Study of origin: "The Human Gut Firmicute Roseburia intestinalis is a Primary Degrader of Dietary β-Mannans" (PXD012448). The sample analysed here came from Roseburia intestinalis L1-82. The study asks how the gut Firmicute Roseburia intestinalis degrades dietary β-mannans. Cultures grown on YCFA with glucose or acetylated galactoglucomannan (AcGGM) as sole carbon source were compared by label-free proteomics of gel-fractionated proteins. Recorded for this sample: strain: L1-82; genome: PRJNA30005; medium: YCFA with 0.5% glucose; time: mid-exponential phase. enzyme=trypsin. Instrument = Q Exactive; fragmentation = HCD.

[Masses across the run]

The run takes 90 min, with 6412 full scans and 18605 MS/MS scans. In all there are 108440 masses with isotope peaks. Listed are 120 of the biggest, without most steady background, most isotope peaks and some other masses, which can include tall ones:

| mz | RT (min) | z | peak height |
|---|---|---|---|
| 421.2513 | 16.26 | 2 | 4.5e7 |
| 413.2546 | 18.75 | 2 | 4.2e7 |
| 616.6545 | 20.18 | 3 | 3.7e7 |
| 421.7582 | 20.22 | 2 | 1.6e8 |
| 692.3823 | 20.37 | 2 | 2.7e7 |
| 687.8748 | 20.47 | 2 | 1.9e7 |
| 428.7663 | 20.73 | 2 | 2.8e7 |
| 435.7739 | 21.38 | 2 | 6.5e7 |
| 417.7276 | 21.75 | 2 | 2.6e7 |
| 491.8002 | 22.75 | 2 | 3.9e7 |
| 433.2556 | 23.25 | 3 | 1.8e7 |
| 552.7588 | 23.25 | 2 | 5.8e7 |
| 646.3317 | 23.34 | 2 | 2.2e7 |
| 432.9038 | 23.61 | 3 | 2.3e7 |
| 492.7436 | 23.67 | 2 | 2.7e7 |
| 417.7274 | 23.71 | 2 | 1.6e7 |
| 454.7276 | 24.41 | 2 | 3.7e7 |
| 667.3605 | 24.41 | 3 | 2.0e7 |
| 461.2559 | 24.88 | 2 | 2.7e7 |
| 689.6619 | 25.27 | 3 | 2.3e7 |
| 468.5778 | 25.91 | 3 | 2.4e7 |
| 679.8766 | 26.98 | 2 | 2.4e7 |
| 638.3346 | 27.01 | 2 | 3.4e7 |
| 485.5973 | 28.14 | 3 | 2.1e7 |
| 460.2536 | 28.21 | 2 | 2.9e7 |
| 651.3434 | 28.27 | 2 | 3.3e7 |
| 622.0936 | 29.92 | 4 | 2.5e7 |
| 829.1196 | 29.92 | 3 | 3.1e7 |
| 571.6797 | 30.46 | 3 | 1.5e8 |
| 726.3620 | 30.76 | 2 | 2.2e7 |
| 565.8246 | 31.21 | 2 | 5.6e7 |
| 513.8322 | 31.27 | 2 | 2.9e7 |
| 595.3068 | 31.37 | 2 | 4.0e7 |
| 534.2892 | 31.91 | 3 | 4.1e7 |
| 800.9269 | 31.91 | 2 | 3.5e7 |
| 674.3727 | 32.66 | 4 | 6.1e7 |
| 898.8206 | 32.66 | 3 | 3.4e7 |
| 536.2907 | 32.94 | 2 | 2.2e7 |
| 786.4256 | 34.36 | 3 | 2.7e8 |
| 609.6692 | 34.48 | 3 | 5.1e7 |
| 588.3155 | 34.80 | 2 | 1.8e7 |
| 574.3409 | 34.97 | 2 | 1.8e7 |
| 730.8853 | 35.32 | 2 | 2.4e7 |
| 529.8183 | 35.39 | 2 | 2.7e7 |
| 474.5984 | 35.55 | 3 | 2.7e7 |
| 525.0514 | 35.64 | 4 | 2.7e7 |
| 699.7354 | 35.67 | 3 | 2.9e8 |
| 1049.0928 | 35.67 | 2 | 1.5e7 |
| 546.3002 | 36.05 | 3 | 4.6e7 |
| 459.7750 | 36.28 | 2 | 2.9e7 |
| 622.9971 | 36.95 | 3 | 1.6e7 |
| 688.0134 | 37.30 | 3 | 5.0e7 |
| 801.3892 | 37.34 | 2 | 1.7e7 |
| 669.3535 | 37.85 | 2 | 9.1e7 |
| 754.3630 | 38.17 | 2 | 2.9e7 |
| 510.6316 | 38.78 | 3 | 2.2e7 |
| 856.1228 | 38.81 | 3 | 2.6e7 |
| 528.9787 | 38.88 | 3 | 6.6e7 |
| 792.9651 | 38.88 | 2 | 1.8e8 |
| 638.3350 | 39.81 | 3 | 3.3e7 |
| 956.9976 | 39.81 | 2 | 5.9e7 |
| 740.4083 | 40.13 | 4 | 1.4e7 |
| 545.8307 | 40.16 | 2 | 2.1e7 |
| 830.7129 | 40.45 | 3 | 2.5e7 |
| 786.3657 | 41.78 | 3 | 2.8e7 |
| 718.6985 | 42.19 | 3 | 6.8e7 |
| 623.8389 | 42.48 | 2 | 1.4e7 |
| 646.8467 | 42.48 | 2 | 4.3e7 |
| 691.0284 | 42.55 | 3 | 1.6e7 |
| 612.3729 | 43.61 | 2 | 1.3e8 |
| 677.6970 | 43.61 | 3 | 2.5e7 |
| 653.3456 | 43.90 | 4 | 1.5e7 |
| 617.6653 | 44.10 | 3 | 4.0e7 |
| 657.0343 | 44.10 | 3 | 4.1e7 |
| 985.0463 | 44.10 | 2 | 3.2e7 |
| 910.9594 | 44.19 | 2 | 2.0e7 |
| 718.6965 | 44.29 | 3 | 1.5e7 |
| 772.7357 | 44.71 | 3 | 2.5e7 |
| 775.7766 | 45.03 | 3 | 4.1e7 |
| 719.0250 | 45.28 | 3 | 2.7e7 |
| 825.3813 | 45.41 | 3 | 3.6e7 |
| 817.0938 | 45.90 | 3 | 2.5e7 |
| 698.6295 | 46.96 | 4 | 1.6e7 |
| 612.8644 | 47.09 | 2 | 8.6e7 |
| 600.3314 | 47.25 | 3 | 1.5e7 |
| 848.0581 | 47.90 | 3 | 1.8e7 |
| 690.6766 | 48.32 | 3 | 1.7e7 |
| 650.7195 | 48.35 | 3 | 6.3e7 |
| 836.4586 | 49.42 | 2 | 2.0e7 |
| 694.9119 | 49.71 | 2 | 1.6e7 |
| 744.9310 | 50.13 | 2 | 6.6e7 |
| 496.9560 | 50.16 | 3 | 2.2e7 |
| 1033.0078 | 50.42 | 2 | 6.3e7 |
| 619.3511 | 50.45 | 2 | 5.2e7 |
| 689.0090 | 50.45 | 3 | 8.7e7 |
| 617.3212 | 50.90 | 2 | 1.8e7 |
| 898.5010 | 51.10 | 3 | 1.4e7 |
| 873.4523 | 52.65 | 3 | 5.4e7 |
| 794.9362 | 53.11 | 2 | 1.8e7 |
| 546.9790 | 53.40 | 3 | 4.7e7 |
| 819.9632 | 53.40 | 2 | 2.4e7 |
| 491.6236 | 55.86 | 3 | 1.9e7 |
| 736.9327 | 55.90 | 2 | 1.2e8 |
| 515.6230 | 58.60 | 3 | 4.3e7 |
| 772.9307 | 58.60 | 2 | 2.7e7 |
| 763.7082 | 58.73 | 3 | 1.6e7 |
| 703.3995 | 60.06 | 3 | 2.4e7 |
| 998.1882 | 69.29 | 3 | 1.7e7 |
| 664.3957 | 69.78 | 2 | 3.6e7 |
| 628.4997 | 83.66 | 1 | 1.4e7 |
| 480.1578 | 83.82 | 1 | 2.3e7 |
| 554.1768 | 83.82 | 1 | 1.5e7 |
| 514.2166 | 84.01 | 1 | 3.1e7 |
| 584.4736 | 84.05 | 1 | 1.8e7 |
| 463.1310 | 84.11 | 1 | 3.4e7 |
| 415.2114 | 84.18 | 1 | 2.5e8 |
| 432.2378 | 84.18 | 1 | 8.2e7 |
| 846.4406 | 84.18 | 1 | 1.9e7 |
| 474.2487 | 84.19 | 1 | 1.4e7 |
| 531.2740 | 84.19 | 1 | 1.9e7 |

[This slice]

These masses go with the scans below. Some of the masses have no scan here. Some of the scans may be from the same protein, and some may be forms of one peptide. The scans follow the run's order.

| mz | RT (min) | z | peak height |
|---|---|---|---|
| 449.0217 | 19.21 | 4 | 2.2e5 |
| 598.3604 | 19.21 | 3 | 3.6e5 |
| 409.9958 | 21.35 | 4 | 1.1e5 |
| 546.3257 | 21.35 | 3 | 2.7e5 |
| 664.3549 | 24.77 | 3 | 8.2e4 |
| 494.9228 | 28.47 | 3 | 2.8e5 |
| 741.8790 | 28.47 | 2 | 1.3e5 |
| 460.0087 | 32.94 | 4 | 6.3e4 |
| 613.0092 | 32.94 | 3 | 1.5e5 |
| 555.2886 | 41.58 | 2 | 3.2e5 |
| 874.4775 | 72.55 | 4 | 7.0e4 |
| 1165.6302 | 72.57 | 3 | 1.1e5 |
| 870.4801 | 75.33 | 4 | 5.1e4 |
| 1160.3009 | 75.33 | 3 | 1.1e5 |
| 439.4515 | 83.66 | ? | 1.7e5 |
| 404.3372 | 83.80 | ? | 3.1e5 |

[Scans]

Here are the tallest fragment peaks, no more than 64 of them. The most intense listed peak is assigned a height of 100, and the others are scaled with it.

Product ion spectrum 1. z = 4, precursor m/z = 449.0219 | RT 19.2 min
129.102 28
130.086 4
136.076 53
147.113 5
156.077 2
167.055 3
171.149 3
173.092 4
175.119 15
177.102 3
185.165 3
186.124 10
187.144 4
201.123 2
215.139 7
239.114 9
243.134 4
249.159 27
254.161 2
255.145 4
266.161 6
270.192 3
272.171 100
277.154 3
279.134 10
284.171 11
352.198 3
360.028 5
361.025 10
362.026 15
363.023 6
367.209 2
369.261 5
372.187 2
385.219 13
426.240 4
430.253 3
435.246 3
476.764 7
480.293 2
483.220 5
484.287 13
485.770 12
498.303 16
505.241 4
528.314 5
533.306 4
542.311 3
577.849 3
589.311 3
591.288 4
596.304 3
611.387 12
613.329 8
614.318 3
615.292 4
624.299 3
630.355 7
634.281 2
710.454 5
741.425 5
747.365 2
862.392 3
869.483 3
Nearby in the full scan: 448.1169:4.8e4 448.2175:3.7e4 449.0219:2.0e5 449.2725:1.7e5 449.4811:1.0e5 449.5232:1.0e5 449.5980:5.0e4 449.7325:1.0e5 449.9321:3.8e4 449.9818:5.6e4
Annotated peaks:
ion	m/z
y1 +K	147.113
y2 +H	284.171
y3 +T	385.219
y4 +I	498.303
y5 +I	611.387
y6 +V	710.454
b2 +RL	270.192
b3 +V	369.261
b4 +D	484.287
b5 +E	613.329
b6 +K	741.425
b7 +Q	869.483
b7++	435.246
b8++ +T	485.770
b9++ +I	542.311
y1-H2O	129.102
y1-NH3	130.086
y2-H2O	266.161
y3-H2O	367.209
y4-H2O	480.293
b5-NH3	596.304
b7-H2O++	426.240
b8-H2O++	476.764
b9-H2O++	533.306
ITH internal	352.198
Best hit: RLVDEKQTIVIITHK (0.99)

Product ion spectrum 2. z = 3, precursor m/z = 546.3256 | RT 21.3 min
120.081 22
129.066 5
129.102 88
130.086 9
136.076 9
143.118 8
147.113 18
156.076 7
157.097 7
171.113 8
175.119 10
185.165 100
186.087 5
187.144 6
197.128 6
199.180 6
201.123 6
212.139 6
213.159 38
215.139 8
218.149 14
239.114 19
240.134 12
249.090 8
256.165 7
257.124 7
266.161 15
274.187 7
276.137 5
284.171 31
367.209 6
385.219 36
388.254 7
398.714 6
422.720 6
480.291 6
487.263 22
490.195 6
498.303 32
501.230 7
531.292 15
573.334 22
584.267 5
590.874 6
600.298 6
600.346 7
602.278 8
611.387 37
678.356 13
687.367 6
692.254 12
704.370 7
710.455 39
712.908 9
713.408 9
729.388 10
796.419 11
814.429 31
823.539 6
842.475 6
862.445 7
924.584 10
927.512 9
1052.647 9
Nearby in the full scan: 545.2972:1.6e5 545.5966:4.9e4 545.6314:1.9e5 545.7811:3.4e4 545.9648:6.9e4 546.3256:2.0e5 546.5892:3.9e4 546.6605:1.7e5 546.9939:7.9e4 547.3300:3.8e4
Against scan 1, the neutral mass is about 156.10 Da lighter. Shared peaks include that scan's y1, y2, y3, y4, y5 and y6. Moved by the same mass: scan 1's b3 to 213.159 (b2 here).
Annotated peaks:
ion	m/z
y1 +K	147.113
y2 +H	284.171
y3 +T	385.219
y4 +I	498.303
y5 +I	611.387
y6 +V	710.455
y7 +I	823.539
y8 +T	924.584
y9 +Q	1052.647
y10++ +K	590.874
y12++ +DE	712.908
b2 +LV	213.159
b7	814.429
b8 +I	927.512
y1-H2O	129.102
y1-NH3	130.086
y2-H2O	266.161
y3-H2O	367.209
y4-H2O	480.291
b7-H2O	796.419
b7-H2O++	398.714
a2	185.165
TI-CO internal	187.144
TI-H2O internal	197.128
TI internal	215.139
TH internal	239.114
DEKQ internal	501.230
y12++ isotope	713.408
Best hit: LVDEKQTIVIITHK (0.99)
Further peaks fit a co-eluting peptide: M[+15.9949]KVGVIGAGTMGQGIAK (3+, m/z 545.30): y2 218.149, b2 276.137, y4 388.254, b5 531.292, y6 573.334, y7 704.370, y9 862.445

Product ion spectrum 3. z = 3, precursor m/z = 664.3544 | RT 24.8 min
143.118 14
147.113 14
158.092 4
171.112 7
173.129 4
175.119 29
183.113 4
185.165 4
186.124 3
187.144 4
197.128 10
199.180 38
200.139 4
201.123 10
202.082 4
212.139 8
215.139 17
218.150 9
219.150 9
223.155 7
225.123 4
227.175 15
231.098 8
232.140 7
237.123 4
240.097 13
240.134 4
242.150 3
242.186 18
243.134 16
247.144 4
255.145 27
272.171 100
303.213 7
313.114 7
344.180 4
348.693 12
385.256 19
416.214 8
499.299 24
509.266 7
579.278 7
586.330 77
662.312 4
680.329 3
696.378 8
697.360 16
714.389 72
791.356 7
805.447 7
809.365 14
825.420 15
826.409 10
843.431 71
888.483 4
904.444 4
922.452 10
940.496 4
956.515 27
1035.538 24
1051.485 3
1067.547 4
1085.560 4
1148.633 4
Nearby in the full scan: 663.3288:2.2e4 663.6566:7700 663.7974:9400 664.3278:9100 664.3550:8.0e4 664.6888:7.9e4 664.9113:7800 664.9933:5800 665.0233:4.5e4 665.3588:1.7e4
Annotated peaks:
ion	m/z
y1 +R	175.119
y2 +P	272.171
y3 +I	385.256
y4 +N	499.299
y5 +S	586.330
y6 +Q	714.389
y7 +E	843.431
y8 +L	956.515
y9 +E	1085.560
b2 +IL	227.175
b7	805.447
b9 +TE	1035.538
y1-NH3	158.092
y2-NH3	255.145
y6-H2O	696.378
y6-NH3	697.360
y6-H2O++	348.693
y7-H2O	825.420
y7-NH3	826.409
y9-H2O	1067.547
b8-H2O	888.483
b9-H2O++	509.266
a2	199.180
SN internal	202.082
EL-CO internal	215.139
EL-H2O internal	225.123
TE internal	231.098
LK internal	242.186
EL internal	243.134
TEL internal	344.180
KEGT internal	416.214
Best hit: ILKEGTYTELEQSNIPR (0.99)

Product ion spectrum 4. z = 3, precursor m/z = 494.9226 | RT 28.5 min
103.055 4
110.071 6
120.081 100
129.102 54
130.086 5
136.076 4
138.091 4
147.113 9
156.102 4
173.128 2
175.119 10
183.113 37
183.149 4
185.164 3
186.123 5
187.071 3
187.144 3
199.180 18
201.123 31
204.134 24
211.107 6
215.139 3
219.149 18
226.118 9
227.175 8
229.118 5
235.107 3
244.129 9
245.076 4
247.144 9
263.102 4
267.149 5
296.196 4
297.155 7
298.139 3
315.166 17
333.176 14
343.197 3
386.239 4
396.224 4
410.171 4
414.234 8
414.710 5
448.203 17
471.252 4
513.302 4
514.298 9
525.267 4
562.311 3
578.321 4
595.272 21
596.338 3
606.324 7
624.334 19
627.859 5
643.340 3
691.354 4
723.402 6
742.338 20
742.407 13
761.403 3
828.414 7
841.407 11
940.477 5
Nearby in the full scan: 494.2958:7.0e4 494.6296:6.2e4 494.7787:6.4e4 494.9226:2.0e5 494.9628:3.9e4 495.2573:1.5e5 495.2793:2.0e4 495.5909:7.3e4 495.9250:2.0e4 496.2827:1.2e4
Annotated peaks:
ion	m/z
y1 +K	147.113
y2 +G	204.134
y3 +E	333.176
y4 +D	448.203
y5 +F	595.272
y5++	298.139
y6 +F	742.338
y7 +V	841.407
y8 +V	940.477
b2 +EV	229.118
y1-H2O	129.102
y1-NH3	130.086
y2-H2O	186.123
y3-H2O	315.166
b2-H2O	211.107
b5-H2O	525.267
b6-H2O	624.334
b7-H2O	723.402
a2	201.123
AD internal	187.071
VF-CO internal	219.149
FD-CO internal	235.107
DK internal	244.129
DE internal	245.076
VF internal	247.144
FD internal	263.102
DKV internal	343.197
FFD internal	410.171
VADK internal	414.234
Imm-F	120.081
Best hit: EVADKVVFFDEGK (0.99)

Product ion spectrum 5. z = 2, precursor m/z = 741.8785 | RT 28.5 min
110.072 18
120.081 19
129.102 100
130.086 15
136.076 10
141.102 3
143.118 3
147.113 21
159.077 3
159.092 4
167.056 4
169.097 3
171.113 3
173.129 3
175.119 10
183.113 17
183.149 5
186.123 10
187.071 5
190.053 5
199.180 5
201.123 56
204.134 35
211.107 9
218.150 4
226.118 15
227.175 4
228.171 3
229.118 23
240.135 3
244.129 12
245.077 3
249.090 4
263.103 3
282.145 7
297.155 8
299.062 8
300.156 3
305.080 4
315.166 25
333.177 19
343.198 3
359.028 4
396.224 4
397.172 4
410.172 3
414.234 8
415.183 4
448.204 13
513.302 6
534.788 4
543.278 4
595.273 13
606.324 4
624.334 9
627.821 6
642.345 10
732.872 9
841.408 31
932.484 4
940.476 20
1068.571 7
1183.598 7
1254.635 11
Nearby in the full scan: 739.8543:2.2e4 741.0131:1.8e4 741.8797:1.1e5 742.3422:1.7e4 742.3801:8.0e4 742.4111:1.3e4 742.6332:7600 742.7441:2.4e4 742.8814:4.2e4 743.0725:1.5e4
Same neutral mass as scan 4, at another charge and at about the same time. Recurring here: that scan's b2, y1, y2, y3, y4, y5, y7 and y8.
Annotated peaks:
ion	m/z
y1 +K	147.113
y2 +G	204.134
y3 +E	333.177
y4 +D	448.204
y5 +F	595.273
y7 +VF	841.408
y8 +V	940.476
y9 +K	1068.571
y9++	534.788
y10 +D	1183.598
y11 +A	1254.635
y11++	627.821
b2 +EV	229.118
b3 +A	300.156
b4 +D	415.183
b5 +K	543.278
b6 +V	642.345
y1-H2O	129.102
y1-NH3	130.086
y2-H2O	186.123
y3-H2O	315.166
b2-H2O	211.107
b3-H2O	282.145
b4-H2O	397.172
b6-H2O	624.334
a2	201.123
parent-H2O++	732.872
VA-CO internal	143.118
AD-CO internal	159.077
VA internal	171.113
AD internal	187.071
KV internal	228.171
DK internal	244.129
DE internal	245.077
FD internal	263.103
DKV internal	343.198
FFD internal	410.172
VADK internal	414.234
Imm-F	120.081
Best hit: EVADKVVFFDEGK (0.99)

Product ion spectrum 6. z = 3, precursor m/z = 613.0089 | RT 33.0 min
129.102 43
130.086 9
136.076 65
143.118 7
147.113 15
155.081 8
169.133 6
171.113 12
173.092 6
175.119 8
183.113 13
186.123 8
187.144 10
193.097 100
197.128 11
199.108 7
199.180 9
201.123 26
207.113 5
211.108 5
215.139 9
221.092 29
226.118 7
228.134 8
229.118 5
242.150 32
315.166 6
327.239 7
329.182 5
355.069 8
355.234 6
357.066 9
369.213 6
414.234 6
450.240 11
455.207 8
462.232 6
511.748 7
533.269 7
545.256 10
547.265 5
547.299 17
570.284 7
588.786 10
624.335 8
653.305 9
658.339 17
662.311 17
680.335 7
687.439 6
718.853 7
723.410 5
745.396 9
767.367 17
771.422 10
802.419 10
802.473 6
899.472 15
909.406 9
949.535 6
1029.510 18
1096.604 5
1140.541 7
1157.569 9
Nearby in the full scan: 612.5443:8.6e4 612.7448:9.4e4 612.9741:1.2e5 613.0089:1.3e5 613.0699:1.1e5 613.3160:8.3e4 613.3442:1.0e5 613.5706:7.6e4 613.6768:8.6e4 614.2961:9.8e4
Compared with scan 4, this peptide measures about 354.26 Da heavier. Recurring here: scan 4's b2 and y1. Shifted by that mass: scan 4's y3 to 687.439 (y6 here), y4 to 802.473 (y7 here), y5 to 949.535 (y8 here), y6 to 1096.604 (y9 here).
Annotated peaks:
ion	m/z
y1 +K	147.113
y3++ +IL	187.144
y6 +EGK	687.439
y7 +D	802.473
y8 +F	949.535
y9 +F	1096.604
b2 +EV	229.118
y1-H2O	129.102
y1-NH3	130.086
b2-H2O	211.108
b6-H2O	624.335
b7-H2O	723.410
a2	201.123
Best hit: EVADKVVFFDEGKILK (0.90)
Further peaks fit a co-eluting peptide: LEEERDHIATELIPGPTPQFR (4+, m/z 612.82): y1 175.119, y4 547.299, y6 745.396, y7 802.419, y8 899.472, b7 909.406

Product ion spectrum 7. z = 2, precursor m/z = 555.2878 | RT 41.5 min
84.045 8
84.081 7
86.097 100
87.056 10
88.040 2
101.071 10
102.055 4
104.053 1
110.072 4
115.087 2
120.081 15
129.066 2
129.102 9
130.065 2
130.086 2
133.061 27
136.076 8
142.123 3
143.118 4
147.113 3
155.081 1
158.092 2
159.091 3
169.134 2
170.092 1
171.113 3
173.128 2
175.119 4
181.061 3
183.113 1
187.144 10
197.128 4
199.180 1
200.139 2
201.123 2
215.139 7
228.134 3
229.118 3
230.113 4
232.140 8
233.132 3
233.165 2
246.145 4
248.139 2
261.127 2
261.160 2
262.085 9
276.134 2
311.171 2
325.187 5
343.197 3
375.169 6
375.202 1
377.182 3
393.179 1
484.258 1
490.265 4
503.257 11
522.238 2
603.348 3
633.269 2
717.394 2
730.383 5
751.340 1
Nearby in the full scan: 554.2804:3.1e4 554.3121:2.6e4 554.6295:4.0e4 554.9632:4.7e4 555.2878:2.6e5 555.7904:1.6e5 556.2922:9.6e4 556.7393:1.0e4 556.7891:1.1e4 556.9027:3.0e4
Annotated peaks:
ion	m/z
y1 +N	133.061
y2 +L	246.145
y3 +M[+15.9949]	393.179
b2 +IT	215.139
b3 +Q	343.197
b4 +F	490.265
b5 +L	603.348
b6 +N	717.394
y2-H2O	228.134
y2-NH3	229.118
y3-H2O	375.169
b2-H2O	197.128
b3-H2O	325.187
a2	187.144
TQ internal	230.113
M[+15.9949]L-CO internal	233.132
FL-CO internal	233.165
QF-CO internal	248.139
M[+15.9949]L internal	261.127
FL internal	261.160
NM[+15.9949] internal	262.085
QF internal	276.134
FLN internal	375.202
TQF internal	377.182
QFLN internal	503.257
FLNM[+15.9949] internal	522.238
Imm-Q-NH3	84.045
Imm-L/I	86.097
Imm-N	87.056
Imm-Q	101.071
Imm-M	104.053
Imm-F	120.081
Best hit: ITQFLNM[+15.9949]LN (0.99)

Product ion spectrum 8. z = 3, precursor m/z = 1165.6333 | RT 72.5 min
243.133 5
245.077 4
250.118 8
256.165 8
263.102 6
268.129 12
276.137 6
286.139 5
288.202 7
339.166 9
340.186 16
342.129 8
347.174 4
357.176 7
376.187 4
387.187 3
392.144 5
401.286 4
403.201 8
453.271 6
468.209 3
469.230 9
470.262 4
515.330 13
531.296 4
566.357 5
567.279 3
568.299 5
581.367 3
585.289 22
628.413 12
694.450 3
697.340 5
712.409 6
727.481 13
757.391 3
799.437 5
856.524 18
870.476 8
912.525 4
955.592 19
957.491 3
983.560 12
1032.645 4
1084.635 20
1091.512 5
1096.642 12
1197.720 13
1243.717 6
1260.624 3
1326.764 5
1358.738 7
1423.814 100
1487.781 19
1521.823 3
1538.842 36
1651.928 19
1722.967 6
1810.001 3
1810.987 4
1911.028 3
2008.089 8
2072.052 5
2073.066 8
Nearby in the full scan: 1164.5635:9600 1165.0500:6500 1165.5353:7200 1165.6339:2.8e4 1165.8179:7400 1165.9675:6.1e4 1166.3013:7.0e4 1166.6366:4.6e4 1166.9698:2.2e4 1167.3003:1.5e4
Annotated peaks:
ion	m/z
y2 +IR	288.202
y3 +I	401.286
y4 +N	515.330
y5 +L	628.413
y6 +V	727.481
y7 +E	856.524
y8 +V	955.592
y9 +E	1084.635
y10 +L	1197.720
y11 +E	1326.764
y12 +P	1423.814
y12++	712.409
y13 +D	1538.842
y14 +L	1651.928
y15 +A	1722.967
y16 +S	1810.001
y17 +T	1911.028
y18 +P	2008.089
b3 +ALA	256.165
b4 +M[+15.9949]	403.201
b5 +K	531.296
b7 +PE	757.391
b8 +L	870.476
b9 +L	983.560
b10 +L	1096.642
b11 +F	1243.717
b12 +D	1358.738
b13 +E	1487.781
b19	2072.052
y13-NH3	1521.823
b10-CH4SO	1032.645
EL internal	243.133
DE internal	245.077
FD internal	263.102
PTS-H2O internal	268.129
M[+15.9949]K internal	276.137
PTS internal	286.139
PEL internal	340.186
DEP internal	342.129
AM[+15.9949]K internal	347.174
PTSA internal	357.176
LFD internal	376.187
SALD internal	387.187
FDE internal	392.144
PELL internal	453.271
PELE internal	469.230
PTSAL internal	470.262
PELLL internal	566.357
PELEV internal	568.299
PTSALD internal	585.289
PELEVE internal	697.340
b19 isotope	2073.066
Best hit: ALAM[+15.9949]KPELLLFDEPTSALDPELEVEVLNIIR (0.99)

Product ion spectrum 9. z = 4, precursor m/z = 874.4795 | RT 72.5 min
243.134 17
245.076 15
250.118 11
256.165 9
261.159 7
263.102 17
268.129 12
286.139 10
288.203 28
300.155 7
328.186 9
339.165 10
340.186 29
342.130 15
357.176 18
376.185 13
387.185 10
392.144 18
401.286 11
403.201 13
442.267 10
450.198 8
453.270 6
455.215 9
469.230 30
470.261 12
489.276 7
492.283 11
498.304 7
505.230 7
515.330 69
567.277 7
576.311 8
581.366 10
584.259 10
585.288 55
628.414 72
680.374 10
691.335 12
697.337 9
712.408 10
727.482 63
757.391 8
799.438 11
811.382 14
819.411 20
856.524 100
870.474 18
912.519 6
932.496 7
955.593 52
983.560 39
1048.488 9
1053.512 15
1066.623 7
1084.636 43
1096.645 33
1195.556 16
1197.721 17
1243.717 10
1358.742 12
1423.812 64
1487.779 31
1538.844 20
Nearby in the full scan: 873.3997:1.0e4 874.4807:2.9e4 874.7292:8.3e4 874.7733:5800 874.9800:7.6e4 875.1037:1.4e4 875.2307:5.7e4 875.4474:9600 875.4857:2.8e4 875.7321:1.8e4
Same neutral mass as scan 8, in a different charge state and at about the same time. Shared peaks include that scan's y6, y7, y8, y9, y10, y12, y12++ and y13.
Annotated peaks:
ion	m/z
y2 +IR	288.203
y3 +I	401.286
y4 +N	515.330
y5 +L	628.414
y6 +V	727.482
y7 +E	856.524
y8 +V	955.593
y9 +E	1084.636
y10 +L	1197.721
y12 +PE	1423.812
y12++	712.408
y13 +D	1538.844
b3 +ALA	256.165
b4 +M[+15.9949]	403.201
b7 +KPE	757.391
b8 +L	870.474
b9 +L	983.560
b9++	492.283
b10 +L	1096.645
b11 +F	1243.717
b12 +D	1358.742
b13 +E	1487.779
y4-NH3	498.304
y9-H2O	1066.623
EL internal	243.134
DE internal	245.076
LF internal	261.159
FD internal	263.102
PTS-H2O internal	268.129
PTS internal	286.139
ALD internal	300.155
VEV internal	328.186
PEL internal	340.186
DEP internal	342.130
PTSA internal	357.176
LFD internal	376.185
SALD internal	387.185
FDE internal	392.144
PELL internal	453.270
LDPE internal	455.215
PELE internal	469.230
PTSAL internal	470.261
LFDE internal	505.230
PTSALD internal	585.288
PELEVE internal	697.337
Best hit: ALAM[+15.9949]KPELLLFDEPTSALDPELEVEVLNIIR (0.99)

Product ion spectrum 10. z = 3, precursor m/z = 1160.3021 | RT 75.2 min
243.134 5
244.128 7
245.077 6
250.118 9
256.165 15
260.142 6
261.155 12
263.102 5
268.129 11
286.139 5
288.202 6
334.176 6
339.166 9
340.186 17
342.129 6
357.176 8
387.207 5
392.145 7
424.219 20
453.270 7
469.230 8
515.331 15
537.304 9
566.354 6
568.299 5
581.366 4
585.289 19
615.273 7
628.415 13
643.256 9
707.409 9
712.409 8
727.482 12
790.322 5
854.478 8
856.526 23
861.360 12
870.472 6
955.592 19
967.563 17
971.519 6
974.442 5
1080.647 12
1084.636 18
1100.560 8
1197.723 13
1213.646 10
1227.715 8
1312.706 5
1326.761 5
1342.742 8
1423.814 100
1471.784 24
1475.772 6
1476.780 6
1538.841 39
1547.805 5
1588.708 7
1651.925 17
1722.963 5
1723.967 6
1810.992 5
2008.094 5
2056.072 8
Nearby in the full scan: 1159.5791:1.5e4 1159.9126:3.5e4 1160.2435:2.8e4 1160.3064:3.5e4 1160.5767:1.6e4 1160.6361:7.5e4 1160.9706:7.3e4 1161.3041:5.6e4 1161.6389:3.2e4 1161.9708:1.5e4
Against scan 8, this peptide measures about 15.99 Da lighter. Recurring here: scan 8's y10, y11, y12, y12++, y13, y14, y15 and y18. Shifted by that mass: scan 8's b4 to 387.207, b8 to 854.478, b9 to 967.563, b10 to 1080.647, b11 to 1227.715.
Annotated peaks:
ion	m/z
y2 +IR	288.202
y4 +NI	515.331
y5 +L	628.415
y6 +V	727.482
y7 +E	856.526
y8 +V	955.592
y9 +E	1084.636
y10 +L	1197.723
y11 +E	1326.761
y12 +P	1423.814
y12++	712.409
y13 +D	1538.841
y14 +L	1651.925
y15 +A	1722.963
y18 +PTS	2008.094
b3 +ALA	256.165
b4 +M	387.207
b8	854.478
b9 +L	967.563
b10 +L	1080.647
b11 +F	1227.715
b12 +D	1342.742
b13 +E	1471.784
b19	2056.072
EL internal	243.134
DE internal	245.077
MK internal	260.142
FD internal	263.102
PTS-H2O internal	268.129
PTS internal	286.139
PEL internal	340.186
DEP internal	342.129
PTSA internal	357.176
FDE internal	392.145
PELL internal	453.270
PELE internal	469.230
PELLL internal	566.354
PELEV internal	568.299
PTSALD internal	585.289
y15 isotope	1723.967
Best hit: ALAMKPELLLFDEPTSALDPELEVEVLNIIR (0.99)

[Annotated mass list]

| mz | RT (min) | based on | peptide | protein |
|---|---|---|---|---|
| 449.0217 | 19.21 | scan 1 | RLVDEKQTIVIITHK | tcyC |
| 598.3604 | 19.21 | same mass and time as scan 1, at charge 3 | RLVDEKQTIVIITHK | tcyC |
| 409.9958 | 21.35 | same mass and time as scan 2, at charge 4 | LVDEKQTIVIITHK | tcyC |
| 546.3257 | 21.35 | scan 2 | LVDEKQTIVIITHK | tcyC |
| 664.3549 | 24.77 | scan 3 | ILKEGTYTELEQSNIPR | tcyC |
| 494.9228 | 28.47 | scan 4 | EVADKVVFFDEGK | tcyC |
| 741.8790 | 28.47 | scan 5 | EVADKVVFFDEGK | tcyC |
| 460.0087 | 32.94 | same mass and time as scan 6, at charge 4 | EVADKVVFFDEGKILK | tcyC |
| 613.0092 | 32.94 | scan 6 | EVADKVVFFDEGKILK | tcyC |
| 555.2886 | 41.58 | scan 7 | ITQFLNM[+15.9949]LN | tcyC |
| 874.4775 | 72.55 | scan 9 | ALAM[+15.9949]KPELLLFDEPTSALDPELEVEVLNIIR | tcyC |
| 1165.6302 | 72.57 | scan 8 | ALAM[+15.9949]KPELLLFDEPTSALDPELEVEVLNIIR | tcyC |
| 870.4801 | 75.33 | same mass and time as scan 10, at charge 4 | ALAMKPELLLFDEPTSALDPELEVEVLNIIR | tcyC |
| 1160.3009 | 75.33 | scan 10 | ALAMKPELLLFDEPTSALDPELEVEVLNIIR | tcyC |
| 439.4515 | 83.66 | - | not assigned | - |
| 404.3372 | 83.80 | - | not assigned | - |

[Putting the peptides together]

- Scans 1, 2, 3, 4, 5, 6, 7, 8, 9 and 10: 7 peptides of ABC transporter, ATP-binding protein (tcyC, C7GCP4). These scans cover residues 158-203 and 209-247 of its 247 residues.